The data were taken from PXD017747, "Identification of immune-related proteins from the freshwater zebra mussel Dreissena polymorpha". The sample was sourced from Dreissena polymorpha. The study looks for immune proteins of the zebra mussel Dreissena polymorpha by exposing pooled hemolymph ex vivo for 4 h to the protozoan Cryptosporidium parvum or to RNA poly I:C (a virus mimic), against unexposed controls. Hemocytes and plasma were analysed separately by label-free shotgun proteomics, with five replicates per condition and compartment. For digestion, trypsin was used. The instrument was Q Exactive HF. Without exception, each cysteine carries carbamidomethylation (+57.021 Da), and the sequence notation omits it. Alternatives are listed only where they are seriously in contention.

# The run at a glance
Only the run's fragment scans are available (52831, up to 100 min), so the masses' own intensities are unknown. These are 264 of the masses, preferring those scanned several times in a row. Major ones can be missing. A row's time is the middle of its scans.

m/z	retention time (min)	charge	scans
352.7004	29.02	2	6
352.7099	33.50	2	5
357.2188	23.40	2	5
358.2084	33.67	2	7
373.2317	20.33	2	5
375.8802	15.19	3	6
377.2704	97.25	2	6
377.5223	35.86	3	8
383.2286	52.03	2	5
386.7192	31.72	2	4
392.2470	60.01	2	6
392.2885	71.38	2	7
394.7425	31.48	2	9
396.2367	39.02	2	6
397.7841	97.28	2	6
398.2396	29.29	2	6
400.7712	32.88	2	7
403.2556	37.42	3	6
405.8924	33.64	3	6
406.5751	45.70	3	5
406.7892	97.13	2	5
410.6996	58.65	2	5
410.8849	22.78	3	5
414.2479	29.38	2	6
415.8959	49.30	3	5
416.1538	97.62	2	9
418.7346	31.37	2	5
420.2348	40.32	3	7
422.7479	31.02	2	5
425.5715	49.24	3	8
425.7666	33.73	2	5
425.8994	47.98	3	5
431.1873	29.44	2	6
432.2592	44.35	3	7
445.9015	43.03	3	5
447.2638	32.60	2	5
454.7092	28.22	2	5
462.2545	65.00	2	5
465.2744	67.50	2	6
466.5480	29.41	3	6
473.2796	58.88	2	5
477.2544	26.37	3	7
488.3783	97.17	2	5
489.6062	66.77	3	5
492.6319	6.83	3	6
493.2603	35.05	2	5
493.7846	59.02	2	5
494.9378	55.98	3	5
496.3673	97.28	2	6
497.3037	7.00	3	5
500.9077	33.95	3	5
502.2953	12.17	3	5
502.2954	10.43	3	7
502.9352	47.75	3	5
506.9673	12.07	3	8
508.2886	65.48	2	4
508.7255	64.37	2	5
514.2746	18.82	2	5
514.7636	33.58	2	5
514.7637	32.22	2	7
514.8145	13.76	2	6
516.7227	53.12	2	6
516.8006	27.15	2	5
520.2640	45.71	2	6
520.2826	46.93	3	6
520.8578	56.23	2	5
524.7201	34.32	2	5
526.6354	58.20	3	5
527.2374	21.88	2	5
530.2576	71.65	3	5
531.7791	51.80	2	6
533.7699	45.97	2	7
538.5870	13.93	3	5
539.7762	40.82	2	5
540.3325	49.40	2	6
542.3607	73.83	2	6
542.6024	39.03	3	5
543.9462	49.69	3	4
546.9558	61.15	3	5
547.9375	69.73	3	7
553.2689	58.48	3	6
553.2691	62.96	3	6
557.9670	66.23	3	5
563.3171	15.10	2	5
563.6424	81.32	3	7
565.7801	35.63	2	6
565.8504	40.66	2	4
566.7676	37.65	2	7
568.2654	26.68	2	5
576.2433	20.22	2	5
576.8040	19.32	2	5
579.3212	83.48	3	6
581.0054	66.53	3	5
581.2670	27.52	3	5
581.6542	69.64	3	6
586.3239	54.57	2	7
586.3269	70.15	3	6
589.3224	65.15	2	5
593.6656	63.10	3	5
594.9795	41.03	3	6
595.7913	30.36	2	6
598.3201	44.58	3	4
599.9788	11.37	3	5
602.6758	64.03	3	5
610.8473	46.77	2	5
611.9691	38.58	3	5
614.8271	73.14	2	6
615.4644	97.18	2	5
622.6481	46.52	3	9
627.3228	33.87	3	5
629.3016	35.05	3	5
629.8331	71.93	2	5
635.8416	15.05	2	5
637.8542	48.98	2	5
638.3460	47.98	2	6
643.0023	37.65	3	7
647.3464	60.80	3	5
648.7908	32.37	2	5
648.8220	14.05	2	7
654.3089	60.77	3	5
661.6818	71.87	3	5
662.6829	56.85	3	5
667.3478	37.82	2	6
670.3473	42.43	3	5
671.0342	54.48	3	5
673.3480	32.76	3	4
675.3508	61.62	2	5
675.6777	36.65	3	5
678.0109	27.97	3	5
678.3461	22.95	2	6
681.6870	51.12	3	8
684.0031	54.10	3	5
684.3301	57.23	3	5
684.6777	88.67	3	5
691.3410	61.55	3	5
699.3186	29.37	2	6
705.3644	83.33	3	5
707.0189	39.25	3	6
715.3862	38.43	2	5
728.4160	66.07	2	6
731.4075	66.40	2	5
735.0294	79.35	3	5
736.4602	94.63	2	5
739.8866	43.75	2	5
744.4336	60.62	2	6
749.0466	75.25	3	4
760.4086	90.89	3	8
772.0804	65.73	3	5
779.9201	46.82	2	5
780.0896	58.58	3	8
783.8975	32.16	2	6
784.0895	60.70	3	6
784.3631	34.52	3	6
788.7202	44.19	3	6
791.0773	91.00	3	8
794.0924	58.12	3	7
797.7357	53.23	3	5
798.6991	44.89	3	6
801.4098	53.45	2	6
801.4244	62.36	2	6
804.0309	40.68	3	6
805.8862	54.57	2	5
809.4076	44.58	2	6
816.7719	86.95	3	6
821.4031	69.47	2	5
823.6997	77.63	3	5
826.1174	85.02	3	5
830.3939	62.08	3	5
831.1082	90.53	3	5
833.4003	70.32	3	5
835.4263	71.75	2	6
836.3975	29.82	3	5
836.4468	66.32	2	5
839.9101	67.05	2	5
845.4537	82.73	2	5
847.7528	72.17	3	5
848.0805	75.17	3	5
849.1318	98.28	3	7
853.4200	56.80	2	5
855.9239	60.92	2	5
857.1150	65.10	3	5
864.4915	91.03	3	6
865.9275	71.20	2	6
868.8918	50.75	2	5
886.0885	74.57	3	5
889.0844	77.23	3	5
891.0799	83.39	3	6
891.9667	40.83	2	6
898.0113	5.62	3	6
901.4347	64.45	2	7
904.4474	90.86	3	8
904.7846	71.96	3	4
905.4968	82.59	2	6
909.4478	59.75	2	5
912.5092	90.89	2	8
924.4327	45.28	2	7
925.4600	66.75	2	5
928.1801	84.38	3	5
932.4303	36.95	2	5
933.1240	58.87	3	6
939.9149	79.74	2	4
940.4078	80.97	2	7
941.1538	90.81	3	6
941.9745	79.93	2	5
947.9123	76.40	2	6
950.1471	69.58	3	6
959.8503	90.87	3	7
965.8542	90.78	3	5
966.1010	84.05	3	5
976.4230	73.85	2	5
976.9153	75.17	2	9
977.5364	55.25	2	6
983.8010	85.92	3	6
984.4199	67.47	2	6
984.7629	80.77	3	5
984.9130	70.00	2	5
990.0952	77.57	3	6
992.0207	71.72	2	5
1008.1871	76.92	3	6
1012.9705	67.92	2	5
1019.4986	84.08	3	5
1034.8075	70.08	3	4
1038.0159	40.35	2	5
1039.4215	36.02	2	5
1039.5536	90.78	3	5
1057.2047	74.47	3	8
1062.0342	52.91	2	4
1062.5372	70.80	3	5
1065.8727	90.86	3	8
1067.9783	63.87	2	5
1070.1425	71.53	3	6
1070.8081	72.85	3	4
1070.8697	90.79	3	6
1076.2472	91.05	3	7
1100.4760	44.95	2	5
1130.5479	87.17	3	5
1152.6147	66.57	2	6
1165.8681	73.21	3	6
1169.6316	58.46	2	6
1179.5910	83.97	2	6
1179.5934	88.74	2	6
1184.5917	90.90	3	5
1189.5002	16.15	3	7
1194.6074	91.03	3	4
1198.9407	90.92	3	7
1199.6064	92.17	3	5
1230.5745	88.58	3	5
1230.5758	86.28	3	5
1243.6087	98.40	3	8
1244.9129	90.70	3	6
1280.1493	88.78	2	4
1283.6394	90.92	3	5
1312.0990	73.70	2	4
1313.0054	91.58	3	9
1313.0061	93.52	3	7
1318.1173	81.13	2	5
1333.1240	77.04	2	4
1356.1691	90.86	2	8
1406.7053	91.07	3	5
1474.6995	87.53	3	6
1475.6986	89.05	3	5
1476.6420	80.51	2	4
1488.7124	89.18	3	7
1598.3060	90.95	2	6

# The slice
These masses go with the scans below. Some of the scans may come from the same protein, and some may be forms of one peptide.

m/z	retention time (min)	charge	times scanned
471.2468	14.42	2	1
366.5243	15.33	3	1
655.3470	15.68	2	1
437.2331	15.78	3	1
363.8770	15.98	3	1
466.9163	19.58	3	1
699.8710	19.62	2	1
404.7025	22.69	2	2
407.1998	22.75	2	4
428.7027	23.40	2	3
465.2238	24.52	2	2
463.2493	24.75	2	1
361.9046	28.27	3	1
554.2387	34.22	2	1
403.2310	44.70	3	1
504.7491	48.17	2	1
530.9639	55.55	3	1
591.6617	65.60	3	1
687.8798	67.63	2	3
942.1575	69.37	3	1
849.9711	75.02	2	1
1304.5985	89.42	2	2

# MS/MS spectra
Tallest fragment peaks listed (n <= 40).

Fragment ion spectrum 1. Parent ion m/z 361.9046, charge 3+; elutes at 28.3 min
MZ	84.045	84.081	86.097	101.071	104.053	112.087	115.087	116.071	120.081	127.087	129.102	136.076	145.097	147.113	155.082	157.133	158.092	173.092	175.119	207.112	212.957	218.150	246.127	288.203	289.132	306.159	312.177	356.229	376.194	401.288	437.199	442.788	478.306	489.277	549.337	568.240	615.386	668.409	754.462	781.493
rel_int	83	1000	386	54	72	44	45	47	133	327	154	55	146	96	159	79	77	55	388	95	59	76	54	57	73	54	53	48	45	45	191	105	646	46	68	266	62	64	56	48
Rank 1: KAIRDVILR (very high, 99%)
Fragment assignments:
m/z 84.081: immonium K-17
m/z 86.097: immonium L/I
m/z 112.087: immonium R-17
m/z 158.092: y1-17
m/z 175.119: y1
m/z 288.203: y2
m/z 356.229: parent-17^3+
m/z 401.288: y3
m/z 442.788: y7^2+
m/z 478.306: y8^2+
m/z 615.386: y5
m/z 754.462: y6-17

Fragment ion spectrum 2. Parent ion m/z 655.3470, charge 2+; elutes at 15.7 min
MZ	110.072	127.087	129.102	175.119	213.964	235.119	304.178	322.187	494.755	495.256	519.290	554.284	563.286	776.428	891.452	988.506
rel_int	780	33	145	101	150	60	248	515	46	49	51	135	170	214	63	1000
Rank 1: ALHPDKESSIGR (very high, 99%)
Fragment assignments:
m/z 110.072: immonium H
m/z 175.119: y1
m/z 235.119: HP internal
m/z 304.178: b3-18
m/z 322.187: b3
m/z 494.755: y9^2+
m/z 495.256: y9^2+ isotope
m/z 519.290: y5
m/z 554.284: y10-18^2+
m/z 563.286: y10^2+
m/z 776.428: y7
m/z 891.452: y8
m/z 988.506: y9

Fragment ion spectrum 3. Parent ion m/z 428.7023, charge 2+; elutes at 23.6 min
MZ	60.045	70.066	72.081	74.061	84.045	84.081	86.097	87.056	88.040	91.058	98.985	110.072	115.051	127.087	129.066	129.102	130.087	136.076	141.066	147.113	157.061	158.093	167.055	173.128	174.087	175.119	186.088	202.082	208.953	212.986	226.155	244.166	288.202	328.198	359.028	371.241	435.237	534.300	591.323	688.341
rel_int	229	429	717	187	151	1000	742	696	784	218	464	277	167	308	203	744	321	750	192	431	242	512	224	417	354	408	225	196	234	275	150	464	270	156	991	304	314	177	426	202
Rank 1: NSGYM[Oxidation]LR (very high, 98%)
Fragment assignments:
m/z 60.045: immonium S
m/z 86.097: immonium L/I
m/z 87.056: a1
m/z 136.076: immonium Y
m/z 158.093: y1-17
m/z 174.087: a2
m/z 175.119: y1
m/z 202.082: b2
m/z 288.202: y2
m/z 371.241: y3-64
m/z 435.237: y3
m/z 534.300: y4-64
m/z 591.323: y5-64

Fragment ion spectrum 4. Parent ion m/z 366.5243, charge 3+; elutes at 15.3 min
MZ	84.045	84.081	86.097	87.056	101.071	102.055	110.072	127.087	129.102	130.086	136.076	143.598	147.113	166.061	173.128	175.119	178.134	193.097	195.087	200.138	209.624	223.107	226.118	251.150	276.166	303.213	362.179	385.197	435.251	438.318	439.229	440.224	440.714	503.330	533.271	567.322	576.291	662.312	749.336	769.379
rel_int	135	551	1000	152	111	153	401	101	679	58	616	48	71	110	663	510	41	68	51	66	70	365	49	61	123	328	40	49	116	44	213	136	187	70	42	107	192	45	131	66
Rank 1: SLQSDKYTR (very high, 99%)
Fragment assignments:
m/z 84.045: immonium Q-17
m/z 84.081: immonium K-17
m/z 86.097: immonium L/I
m/z 101.071: immonium Q
m/z 136.076: immonium Y
m/z 173.128: a2
m/z 175.119: y1
m/z 276.166: y2
m/z 385.197: y6^2+
m/z 439.229: y3
m/z 440.224: y7-18^2+
m/z 440.714: y7-17^2+
m/z 567.322: y4
m/z 769.379: y6

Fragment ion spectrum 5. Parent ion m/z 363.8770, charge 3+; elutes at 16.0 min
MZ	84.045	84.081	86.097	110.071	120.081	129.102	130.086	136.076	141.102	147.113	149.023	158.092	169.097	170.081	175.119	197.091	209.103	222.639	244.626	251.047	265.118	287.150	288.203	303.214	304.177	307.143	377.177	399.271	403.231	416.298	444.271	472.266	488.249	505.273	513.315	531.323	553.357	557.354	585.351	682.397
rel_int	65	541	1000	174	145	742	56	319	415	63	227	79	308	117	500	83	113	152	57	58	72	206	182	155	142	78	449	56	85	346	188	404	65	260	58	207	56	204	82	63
Rank 1: FRPAIKSDR (very high, 99%)
Fragment assignments:
m/z 84.081: immonium K-17
m/z 86.097: immonium L/I
m/z 120.081: immonium F
m/z 158.092: y1-17
m/z 175.119: y1
m/z 244.626: y4-17^2+
m/z 287.150: b2-17
m/z 304.177: b2
m/z 377.177: y3
m/z 444.271: a4
m/z 472.266: b4
m/z 488.249: y4-17
m/z 505.273: y4
m/z 557.354: a5
m/z 585.351: b5

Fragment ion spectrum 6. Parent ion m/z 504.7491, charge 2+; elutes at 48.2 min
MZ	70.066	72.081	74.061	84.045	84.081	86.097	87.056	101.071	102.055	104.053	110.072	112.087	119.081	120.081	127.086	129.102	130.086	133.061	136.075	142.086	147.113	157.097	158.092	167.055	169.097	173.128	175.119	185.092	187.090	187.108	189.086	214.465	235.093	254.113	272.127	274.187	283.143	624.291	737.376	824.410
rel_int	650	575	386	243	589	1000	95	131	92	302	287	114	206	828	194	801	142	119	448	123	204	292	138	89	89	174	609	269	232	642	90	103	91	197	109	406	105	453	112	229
Rank 1: SPSIGFMNR (very high, 98%)
Fragment assignments:
m/z 70.066: immonium P
m/z 86.097: immonium L/I
m/z 87.056: immonium N
m/z 104.053: immonium M
m/z 112.087: immonium R-17
m/z 120.081: immonium F
m/z 157.097: a2
m/z 158.092: y1-17
m/z 175.119: y1
m/z 185.092: b2
m/z 254.113: b3-18
m/z 272.127: b3
m/z 624.291: y5
m/z 737.376: y6
m/z 824.410: y7

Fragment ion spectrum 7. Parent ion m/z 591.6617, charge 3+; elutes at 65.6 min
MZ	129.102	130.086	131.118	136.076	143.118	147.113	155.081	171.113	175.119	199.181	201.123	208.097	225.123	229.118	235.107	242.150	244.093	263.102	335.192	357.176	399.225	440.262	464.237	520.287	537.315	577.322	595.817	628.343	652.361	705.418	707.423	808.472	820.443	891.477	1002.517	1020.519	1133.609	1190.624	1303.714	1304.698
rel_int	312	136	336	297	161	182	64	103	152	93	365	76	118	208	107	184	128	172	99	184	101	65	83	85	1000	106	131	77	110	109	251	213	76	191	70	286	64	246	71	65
Rank 1: LQDILGIEADKLESTK (very high, 99%)
Fragment assignments:
m/z 129.102: y1-18
m/z 130.086: y1-17
m/z 147.113: y1
m/z 225.123: b2-17
m/z 242.150: b2
m/z 335.192: y3
m/z 357.176: b3
m/z 399.225: DILG internal
m/z 464.237: y4
m/z 577.322: y5
m/z 595.817: y11^2+
m/z 652.361: y12^2+
m/z 705.418: y6
m/z 820.443: y7
m/z 891.477: y8
m/z 1002.517: y9-18
m/z 1020.519: y9
m/z 1133.609: y10
m/z 1190.624: y11
m/z 1303.714: y12
Further peaks fit a co-eluting peptide: FDLTGIPPAPR [z=2] - y1 175.119, b2 263.102, y4 440.262, y5 537.315, y7 707.423, y8 808.472

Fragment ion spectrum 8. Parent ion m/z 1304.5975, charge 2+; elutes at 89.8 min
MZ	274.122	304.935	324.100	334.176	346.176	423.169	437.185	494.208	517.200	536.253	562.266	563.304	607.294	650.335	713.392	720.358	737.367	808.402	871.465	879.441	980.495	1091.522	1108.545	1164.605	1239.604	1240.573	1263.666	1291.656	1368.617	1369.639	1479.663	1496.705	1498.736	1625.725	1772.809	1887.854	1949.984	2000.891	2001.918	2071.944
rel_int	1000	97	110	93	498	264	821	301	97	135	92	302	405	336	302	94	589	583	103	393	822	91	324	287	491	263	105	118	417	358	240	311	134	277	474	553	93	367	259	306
Rank 1: unidentified
Seems to contain ions of: LCYVALDFEQEMQTAASSSSLEK [z=2] - b2 274.122, b3 437.185, b4 536.253, y5 563.304, b5 607.294, y6 650.335, y7 737.367, y8 808.402, y9 879.441, y10 980.495, y11 1108.545, b11 1368.617, y15 1625.725, y16 1772.809, y19 2071.944

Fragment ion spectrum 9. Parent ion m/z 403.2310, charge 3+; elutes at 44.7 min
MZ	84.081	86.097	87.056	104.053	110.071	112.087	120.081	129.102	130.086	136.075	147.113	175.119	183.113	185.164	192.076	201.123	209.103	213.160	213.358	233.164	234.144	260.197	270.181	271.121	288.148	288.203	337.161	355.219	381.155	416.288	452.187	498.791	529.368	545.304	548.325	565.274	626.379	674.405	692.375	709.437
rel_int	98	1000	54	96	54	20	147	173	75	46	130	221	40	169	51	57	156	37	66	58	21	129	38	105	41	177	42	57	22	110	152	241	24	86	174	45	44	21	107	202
Rank 1: AHQDLNLGVLK (very high, 99%)
Fragment assignments:
m/z 84.081: immonium K-17
m/z 86.097: immonium L/I
m/z 87.056: immonium N
m/z 110.071: immonium H
m/z 129.102: y1-18
m/z 130.086: y1-17
m/z 147.113: y1
m/z 185.164: VL-28 internal
m/z 209.103: b2
m/z 213.160: VL internal
m/z 260.197: y2
m/z 270.181: LGV internal
m/z 337.161: b3
m/z 416.288: y4
m/z 452.187: b4
m/z 529.368: y5
m/z 565.274: b5
m/z 626.379: y6-17

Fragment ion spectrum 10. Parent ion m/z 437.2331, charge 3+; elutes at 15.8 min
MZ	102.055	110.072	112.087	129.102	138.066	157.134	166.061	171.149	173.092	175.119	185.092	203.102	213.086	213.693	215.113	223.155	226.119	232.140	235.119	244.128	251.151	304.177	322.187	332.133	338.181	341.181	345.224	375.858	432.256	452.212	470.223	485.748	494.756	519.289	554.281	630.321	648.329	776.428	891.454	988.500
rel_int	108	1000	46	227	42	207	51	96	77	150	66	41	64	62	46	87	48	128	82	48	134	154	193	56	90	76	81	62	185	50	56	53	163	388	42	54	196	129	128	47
Same neutral mass as scan 2, in a different charge state and at about the same time. The peaks in common include that scan's b3, y1, y5, y7, y8, y9 and y9^2+.
Rank 1: ALHPDKESSIGR (very high, 99%)
Fragment assignments:
m/z 102.055: immonium E
m/z 110.072: immonium H
m/z 112.087: immonium R-17
m/z 157.134: a2
m/z 175.119: y1
m/z 185.092: PD-28 internal
m/z 213.086: PD internal
m/z 215.113: y2-17
m/z 223.155: LH-28 internal
m/z 232.140: y2
m/z 235.119: HP internal
m/z 244.128: DK internal
m/z 251.151: LH internal
m/z 304.177: b3-18
m/z 322.187: b3
m/z 341.181: PDK internal
m/z 345.224: y3
m/z 375.858: y10^3+
m/z 432.256: y4
m/z 470.223: PDKE internal
m/z 485.748: y9-18^2+
m/z 494.756: y9^2+
m/z 519.289: y5
m/z 554.281: y10-18^2+
m/z 630.321: y6-18
m/z 648.329: y6
m/z 776.428: y7
m/z 891.454: y8
m/z 988.500: y9

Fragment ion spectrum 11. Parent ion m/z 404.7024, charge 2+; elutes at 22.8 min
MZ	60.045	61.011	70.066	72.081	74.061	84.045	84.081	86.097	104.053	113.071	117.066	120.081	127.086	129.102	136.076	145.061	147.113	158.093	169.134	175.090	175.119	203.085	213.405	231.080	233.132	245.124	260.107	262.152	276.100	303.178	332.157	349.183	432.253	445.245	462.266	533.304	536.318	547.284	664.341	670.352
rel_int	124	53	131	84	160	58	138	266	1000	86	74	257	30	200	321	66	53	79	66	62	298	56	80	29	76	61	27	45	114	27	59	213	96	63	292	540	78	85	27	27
Rank 1: SGMALSSR (very high, 99%)
Fragment assignments:
m/z 60.045: a1
m/z 86.097: immonium L/I
m/z 104.053: immonium M
m/z 117.066: a2
m/z 145.061: b2
m/z 158.093: y1-17
m/z 175.090: MA-28 internal
m/z 175.119: y1
m/z 203.085: MA internal
m/z 245.124: y2-17
m/z 260.107: GMA internal
m/z 262.152: y2
m/z 276.100: b3
m/z 332.157: y3-17
m/z 349.183: y3
m/z 445.245: y4-17
m/z 462.266: y4
m/z 533.304: y5
m/z 664.341: y6

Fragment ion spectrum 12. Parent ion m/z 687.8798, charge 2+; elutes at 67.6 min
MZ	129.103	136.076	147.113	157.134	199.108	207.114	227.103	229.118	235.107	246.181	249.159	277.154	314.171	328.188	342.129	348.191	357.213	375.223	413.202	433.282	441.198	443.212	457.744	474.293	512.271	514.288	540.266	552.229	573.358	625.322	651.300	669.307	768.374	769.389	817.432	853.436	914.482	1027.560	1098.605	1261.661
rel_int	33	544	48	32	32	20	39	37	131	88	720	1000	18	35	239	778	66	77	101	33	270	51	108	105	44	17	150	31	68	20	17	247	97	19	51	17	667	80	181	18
Rank 1: IYALPEDVVEVK (very high, 99%)
Fragment assignments:
m/z 129.103: y1-18
m/z 136.076: immonium Y
m/z 147.113: y1
m/z 199.108: PE-28 internal
m/z 207.114: YA-28 internal
m/z 227.103: PE internal
m/z 229.118: VE internal
m/z 235.107: YA internal
m/z 246.181: y2
m/z 249.159: a2
m/z 277.154: b2
m/z 314.171: DVV internal
m/z 328.188: VVE internal
m/z 342.129: PED internal
m/z 348.191: b3
m/z 357.213: y3-18
m/z 375.223: y3
m/z 441.198: PEDV internal
m/z 443.212: EDVV internal
m/z 457.744: y8^2+
m/z 474.293: y4
m/z 514.288: y9^2+
m/z 540.266: PEDVV internal
m/z 573.358: y5
m/z 669.307: PEDVVE internal
m/z 817.432: y7
m/z 914.482: y8
m/z 1027.560: y9
m/z 1098.605: y10
m/z 1261.661: y11

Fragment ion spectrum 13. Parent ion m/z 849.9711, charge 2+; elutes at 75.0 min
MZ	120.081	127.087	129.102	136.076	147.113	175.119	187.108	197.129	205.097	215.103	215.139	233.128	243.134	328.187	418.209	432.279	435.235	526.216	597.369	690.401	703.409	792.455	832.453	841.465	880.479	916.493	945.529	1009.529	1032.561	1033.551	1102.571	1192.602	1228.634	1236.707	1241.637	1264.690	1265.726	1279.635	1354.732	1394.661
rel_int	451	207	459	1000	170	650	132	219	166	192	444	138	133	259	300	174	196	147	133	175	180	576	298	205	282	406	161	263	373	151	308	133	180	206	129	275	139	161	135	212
Rank 1: DVILRWPEGVVPYR (very high, 99%)
Fragment assignments:
m/z 136.076: immonium Y
m/z 175.119: y1
m/z 187.108: a2
m/z 197.129: VP internal
m/z 215.103: b2
m/z 328.187: b3
m/z 418.209: y3-17
m/z 435.235: y3
m/z 597.369: b5
m/z 690.401: y6
m/z 792.455: y13^2+
m/z 841.465: parent-17^2+
m/z 916.493: y8
m/z 1009.529: b8
m/z 1102.571: y9
m/z 1236.707: a11
m/z 1241.637: y10-17
m/z 1264.690: b11
m/z 1354.732: y11-17

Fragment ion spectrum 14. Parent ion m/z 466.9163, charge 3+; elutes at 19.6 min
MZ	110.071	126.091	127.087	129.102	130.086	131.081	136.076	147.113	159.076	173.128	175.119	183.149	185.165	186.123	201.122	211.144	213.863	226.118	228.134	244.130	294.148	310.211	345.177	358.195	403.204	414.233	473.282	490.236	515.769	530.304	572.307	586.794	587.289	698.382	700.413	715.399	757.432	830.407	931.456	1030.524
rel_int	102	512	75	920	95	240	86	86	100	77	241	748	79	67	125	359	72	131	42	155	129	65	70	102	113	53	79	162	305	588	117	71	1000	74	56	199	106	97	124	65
Rank 1: SAPIVTDKPSGGGGR (very high, 99%)
Fragment assignments:
m/z 131.081: a2
m/z 159.076: b2
m/z 175.119: y1
m/z 228.134: a3
m/z 294.148: y7^2+
m/z 310.211: PIV internal
m/z 345.177: TDK internal
m/z 358.195: y8^2+
m/z 403.204: y5
m/z 490.236: y6
m/z 515.769: y11^2+
m/z 572.307: y12^2+
m/z 587.289: y7
m/z 830.407: y9
m/z 931.456: y10
m/z 1030.524: y11

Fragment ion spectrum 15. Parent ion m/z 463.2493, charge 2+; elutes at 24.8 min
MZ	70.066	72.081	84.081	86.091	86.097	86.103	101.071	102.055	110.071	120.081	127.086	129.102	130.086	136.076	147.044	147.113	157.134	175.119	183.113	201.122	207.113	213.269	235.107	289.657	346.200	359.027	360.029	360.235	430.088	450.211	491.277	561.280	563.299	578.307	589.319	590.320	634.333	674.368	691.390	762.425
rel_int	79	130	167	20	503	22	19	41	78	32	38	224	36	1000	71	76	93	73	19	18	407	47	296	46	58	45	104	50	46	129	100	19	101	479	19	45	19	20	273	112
Rank 1: YAISMGRK (very high, 99%)
Fragment assignments:
m/z 84.081: immonium K-17
m/z 86.097: immonium L/I
m/z 129.102: y1-18
m/z 130.086: y1-17
m/z 136.076: immonium Y
m/z 147.113: y1
m/z 183.113: IS-18 internal
m/z 201.122: IS internal
m/z 207.113: a2
m/z 235.107: b2
m/z 289.657: y5^2+
m/z 346.200: y6^2+
m/z 360.235: y3
m/z 491.277: y4
m/z 561.280: y5-17
m/z 578.307: y5
m/z 674.368: y6-17
m/z 691.390: y6
m/z 762.425: y7

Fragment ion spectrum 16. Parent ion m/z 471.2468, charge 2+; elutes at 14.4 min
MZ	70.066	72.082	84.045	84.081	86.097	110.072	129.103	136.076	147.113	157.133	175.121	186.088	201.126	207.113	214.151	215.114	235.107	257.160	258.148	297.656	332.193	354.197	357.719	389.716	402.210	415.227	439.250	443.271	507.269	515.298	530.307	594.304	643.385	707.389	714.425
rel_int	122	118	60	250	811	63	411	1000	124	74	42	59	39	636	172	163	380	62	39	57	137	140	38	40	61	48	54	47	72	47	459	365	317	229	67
Compared with scan 15, this peptide measures about 16.00 Da heavier. Recurring here: scan 15's b2 and y1. Shifted by that mass, divided by the ion's charge: that scan's y4 to 507.269, y5 to 594.304, y5^2+ to 297.656, y6 to 707.389, y6^2+ to 354.197.
Rank 1: YAISM[Oxidation]GRK (very high, 99%)
Fragment assignments:
m/z 84.081: immonium K-17
m/z 86.097: immonium L/I
m/z 129.103: y1-18
m/z 136.076: immonium Y
m/z 147.113: y1
m/z 207.113: a2
m/z 235.107: b2
m/z 297.656: y5^2+
m/z 354.197: y6^2+
m/z 357.719: y7-64^2+
m/z 389.716: y7^2+
m/z 439.250: parent-64^2+
m/z 443.271: y4-64
m/z 507.269: y4
m/z 530.307: y5-64
m/z 594.304: y5
m/z 643.385: y6-64
m/z 707.389: y6
m/z 714.425: y7-64

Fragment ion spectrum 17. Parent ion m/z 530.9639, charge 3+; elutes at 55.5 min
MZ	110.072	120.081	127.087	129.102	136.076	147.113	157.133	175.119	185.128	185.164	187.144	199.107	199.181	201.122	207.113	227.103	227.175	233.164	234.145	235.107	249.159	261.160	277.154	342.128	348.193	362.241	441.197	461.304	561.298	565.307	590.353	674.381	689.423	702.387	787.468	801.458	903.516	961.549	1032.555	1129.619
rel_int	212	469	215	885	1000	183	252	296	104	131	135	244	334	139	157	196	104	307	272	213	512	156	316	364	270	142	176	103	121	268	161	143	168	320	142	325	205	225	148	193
Rank 1: IYALPEDVVEVKSK picked at isotope +1 (very high, 99%)
Fragment assignments:
m/z 129.102: y1-18
m/z 136.076: immonium Y
m/z 147.113: y1
m/z 234.145: y2
m/z 249.159: a2
m/z 277.154: b2
m/z 342.128: PED internal
m/z 348.193: b3
m/z 362.241: y3
m/z 441.197: PEDV internal
m/z 461.304: y4
m/z 565.307: y10^2+
m/z 590.353: y5
m/z 689.423: y6
m/z 903.516: y8
m/z 1032.555: y9
m/z 1129.619: y10

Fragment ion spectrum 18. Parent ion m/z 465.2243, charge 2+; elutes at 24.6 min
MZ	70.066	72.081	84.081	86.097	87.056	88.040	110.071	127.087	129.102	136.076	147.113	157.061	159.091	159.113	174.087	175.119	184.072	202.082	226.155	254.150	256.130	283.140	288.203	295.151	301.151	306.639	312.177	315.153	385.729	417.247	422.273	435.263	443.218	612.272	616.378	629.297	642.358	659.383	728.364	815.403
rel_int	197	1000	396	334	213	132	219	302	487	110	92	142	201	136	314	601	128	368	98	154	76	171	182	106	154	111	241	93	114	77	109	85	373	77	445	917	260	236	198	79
Rank 1: NSVWMHR (very high, 99%)
Fragment assignments:
m/z 72.081: immonium V
m/z 87.056: a1
m/z 110.071: immonium H
m/z 159.091: immonium W
m/z 174.087: a2
m/z 175.119: y1
m/z 184.072: b2-18
m/z 202.082: b2
m/z 283.140: b3-18
m/z 295.151: y2-17
m/z 301.151: b3
m/z 306.639: y4-17^2+
m/z 312.177: y2
m/z 315.153: y4^2+
m/z 443.218: y3
m/z 612.272: y4-17
m/z 629.297: y4
m/z 728.364: y5
m/z 815.403: y6

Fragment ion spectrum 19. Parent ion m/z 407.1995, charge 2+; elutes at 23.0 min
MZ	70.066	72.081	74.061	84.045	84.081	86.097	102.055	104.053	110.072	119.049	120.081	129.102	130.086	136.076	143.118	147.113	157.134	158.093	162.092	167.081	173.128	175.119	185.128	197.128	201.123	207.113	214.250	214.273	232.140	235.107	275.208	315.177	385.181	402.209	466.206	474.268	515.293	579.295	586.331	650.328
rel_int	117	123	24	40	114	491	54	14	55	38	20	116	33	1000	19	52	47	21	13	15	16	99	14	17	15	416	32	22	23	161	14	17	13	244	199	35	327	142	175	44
Compared with scan 16, this peptide measures about 128.09 Da lighter. Shared peaks include scan 16's b2. Moved by the same mass: that scan's y5 to 466.206 (y4 here), y6 to 579.295 (y5 here).
Rank 1: YAISM[Oxidation]GR (very high, 99%)
Fragment assignments:
m/z 86.097: immonium L/I
m/z 104.053: immonium M
m/z 136.076: immonium Y
m/z 157.134: AI-28 internal
m/z 158.093: y1-17
m/z 173.128: IS-28 internal
m/z 175.119: y1
m/z 185.128: AI internal
m/z 201.123: IS internal
m/z 207.113: a2
m/z 232.140: y2
m/z 235.107: b2
m/z 315.177: y3-64
m/z 402.209: y4-64
m/z 466.206: y4
m/z 515.293: y5-64
m/z 579.295: y5
m/z 586.331: y6-64
m/z 650.328: y6

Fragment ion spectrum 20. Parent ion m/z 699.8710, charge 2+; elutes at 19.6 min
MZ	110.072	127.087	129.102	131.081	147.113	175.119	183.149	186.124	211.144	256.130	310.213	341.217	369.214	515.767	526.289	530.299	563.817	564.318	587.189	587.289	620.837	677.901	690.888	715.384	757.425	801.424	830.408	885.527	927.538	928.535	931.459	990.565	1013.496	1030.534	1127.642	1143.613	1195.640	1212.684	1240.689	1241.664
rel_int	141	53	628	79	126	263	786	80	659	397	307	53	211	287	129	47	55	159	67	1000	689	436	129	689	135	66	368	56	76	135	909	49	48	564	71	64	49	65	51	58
The same neutral mass as scan 14, in a different charge state and at about the same time. The peaks in common include that scan's y1, y7, y9, y10, y11 and y11^2+.
Rank 1: SAPIVTDKPSGGGGR (very high, 99%)
Fragment assignments:
m/z 131.081: a2
m/z 175.119: y1
m/z 183.149: PI-28 internal
m/z 211.144: PI internal
m/z 256.130: b3
m/z 310.213: PIV internal
m/z 341.217: a4
m/z 369.214: b4
m/z 515.767: y11^2+
m/z 526.289: PIVTD internal
m/z 587.289: y7
m/z 620.837: y13^2+
m/z 715.384: y8
m/z 830.408: y9
m/z 931.459: y10
m/z 1013.496: y11-17
m/z 1030.534: y11
m/z 1143.613: y12

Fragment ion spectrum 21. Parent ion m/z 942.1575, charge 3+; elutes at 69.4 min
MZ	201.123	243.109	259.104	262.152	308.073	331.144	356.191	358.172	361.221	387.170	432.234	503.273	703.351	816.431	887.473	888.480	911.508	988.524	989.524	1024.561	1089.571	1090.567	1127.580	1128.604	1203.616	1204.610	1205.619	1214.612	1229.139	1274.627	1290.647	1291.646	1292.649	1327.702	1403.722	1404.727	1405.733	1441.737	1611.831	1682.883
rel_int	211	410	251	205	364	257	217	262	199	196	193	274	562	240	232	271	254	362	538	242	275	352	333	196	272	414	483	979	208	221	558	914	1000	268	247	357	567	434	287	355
Rank 1: ISGNVGNVSNSIAGLNISSESLNHVVSR (high, 90%)
Fragment assignments:
m/z 201.123: b2
m/z 259.104: SGN internal
m/z 262.152: y2
m/z 356.191: AGLN internal
m/z 358.172: SGNV internal
m/z 361.221: y3
m/z 911.508: y8
m/z 1127.580: y10
m/z 1214.612: y11
m/z 1327.702: y12
m/z 1441.737: y13
m/z 1611.831: y15
m/z 1682.883: y16
Further peaks fit a co-eluting peptide: AVCM[Oxidation]LSNTTAIAEAWAR [z=2] - b3 331.144, y3 432.234, y4 503.273, y6 703.351, y7 816.431, y8 887.473, y9 988.524, y10 1089.571, y11 1203.616, y12 1290.647, y13 1403.722

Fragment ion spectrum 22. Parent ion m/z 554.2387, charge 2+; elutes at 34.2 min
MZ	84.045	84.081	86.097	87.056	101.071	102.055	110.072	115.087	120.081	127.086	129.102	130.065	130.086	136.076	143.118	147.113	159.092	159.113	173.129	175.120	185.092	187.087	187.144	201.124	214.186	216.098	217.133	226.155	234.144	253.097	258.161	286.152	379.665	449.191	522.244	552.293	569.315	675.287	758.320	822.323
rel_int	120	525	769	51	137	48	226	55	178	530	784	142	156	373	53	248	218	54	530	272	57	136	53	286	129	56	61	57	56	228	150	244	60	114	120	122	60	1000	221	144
Rank 1: VWM[Oxidation]PENCR (high, 95%)
Fragment assignments:
m/z 84.045: immonium E-18
m/z 87.056: immonium N
m/z 102.055: immonium E
m/z 159.092: immonium W
m/z 175.120: y1
m/z 258.161: a2
m/z 286.152: b2
m/z 449.191: y3
m/z 675.287: y5
m/z 758.320: y6-64
m/z 822.323: y6

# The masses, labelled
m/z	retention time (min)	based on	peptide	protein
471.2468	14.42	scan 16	YAISM[Oxidation]GRK	Calponin-homology (CH) domain-containing protein (A0A9D4RV60)
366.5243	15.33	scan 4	SLQSDKYTR	G protein-coupled receptor kinase (A0A9D4MVN8)
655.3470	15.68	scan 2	ALHPDKESSIGR	Metalloendopeptidase (A0A9D4FVU7)
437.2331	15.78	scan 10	ALHPDKESSIGR	Metalloendopeptidase (A0A9D4FVU7)
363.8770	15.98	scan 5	FRPAIKSDR	Metalloendopeptidase (A0A9D4FVU7)
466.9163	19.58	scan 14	SAPIVTDKPSGGGGR	WH2 domain-containing protein (A0A9D4C2V0)
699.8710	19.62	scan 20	SAPIVTDKPSGGGGR	WH2 domain-containing protein (A0A9D4C2V0)
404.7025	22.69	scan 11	SGMALSSR	Uncharacterized protein (A0A9D4BMS3)
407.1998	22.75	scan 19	YAISM[Oxidation]GR	Calponin-homology (CH) domain-containing protein (A0A9D4RV60)
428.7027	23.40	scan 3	NSGYM[Oxidation]LR	Metalloendopeptidase (A0A9D4FVU7)
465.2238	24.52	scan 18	NSVWMHR	Metalloendopeptidase (A0A9D4FVU7)
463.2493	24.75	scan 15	YAISMGRK	Calponin-homology (CH) domain-containing protein (A0A9D4RV60)
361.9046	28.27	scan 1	KAIRDVILR	Metalloendopeptidase (A0A9D4FVU7)
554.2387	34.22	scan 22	VWM[Oxidation]PENCR	Metalloendopeptidase (A0A9D4FVU7)
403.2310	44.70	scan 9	AHQDLNLGVLK	Poly [ADP-ribose] polymerase (A0A9D4R635)
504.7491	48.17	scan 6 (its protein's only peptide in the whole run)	SPSIGFMNR	Ubiquitin-conjugating enzyme E2 H (A0A9D4JT56) (rests on one peptide)
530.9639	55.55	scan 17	IYALPEDVVEVKSK picked at isotope +1	Calponin-homology (CH) domain-containing protein (A0A9D4RV60)
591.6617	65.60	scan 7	LQDILGIEADKLESTK	Poly [ADP-ribose] polymerase (A0A9D4R635)
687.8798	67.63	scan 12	IYALPEDVVEVK	Calponin-homology (CH) domain-containing protein (A0A9D4RV60)
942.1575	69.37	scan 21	ISGNVGNVSNSIAGLNISSESLNHVVSR	WH2 domain-containing protein (A0A9D4C2V0)
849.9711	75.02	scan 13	DVILRWPEGVVPYR	Metalloendopeptidase (A0A9D4FVU7)
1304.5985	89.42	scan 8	unknown	-

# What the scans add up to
- Scans 1, 2, 3, 5, 10, 13, 18 and 22: 7 peptides of Metalloendopeptidase (DPMN_132826, A0A9D4FVU7). These scans cover residues 122-139, 168-176, 290-301, 481-488, 582-588 and 743-749 of its 758 residues.
- Scans 7 and 9: 2 peptides of Poly [ADP-ribose] polymerase (DPMN_097140, A0A9D4R635). These scans cover residues 34-44 and 352-367 of its 903 residues.
- Scans 12, 15, 16, 17 and 19: 4 peptides of Calponin-homology (CH) domain-containing protein (DPMN_006173, A0A9D4RV60). These scans cover residues 6-13 and 18-31 of its 53 residues.
- Scans 14, 20 and 21: 2 peptides of WH2 domain-containing protein (DPMN_058840, A0A9D4C2V0). These scans cover residues 59-73 and 246-273 of its 383 residues.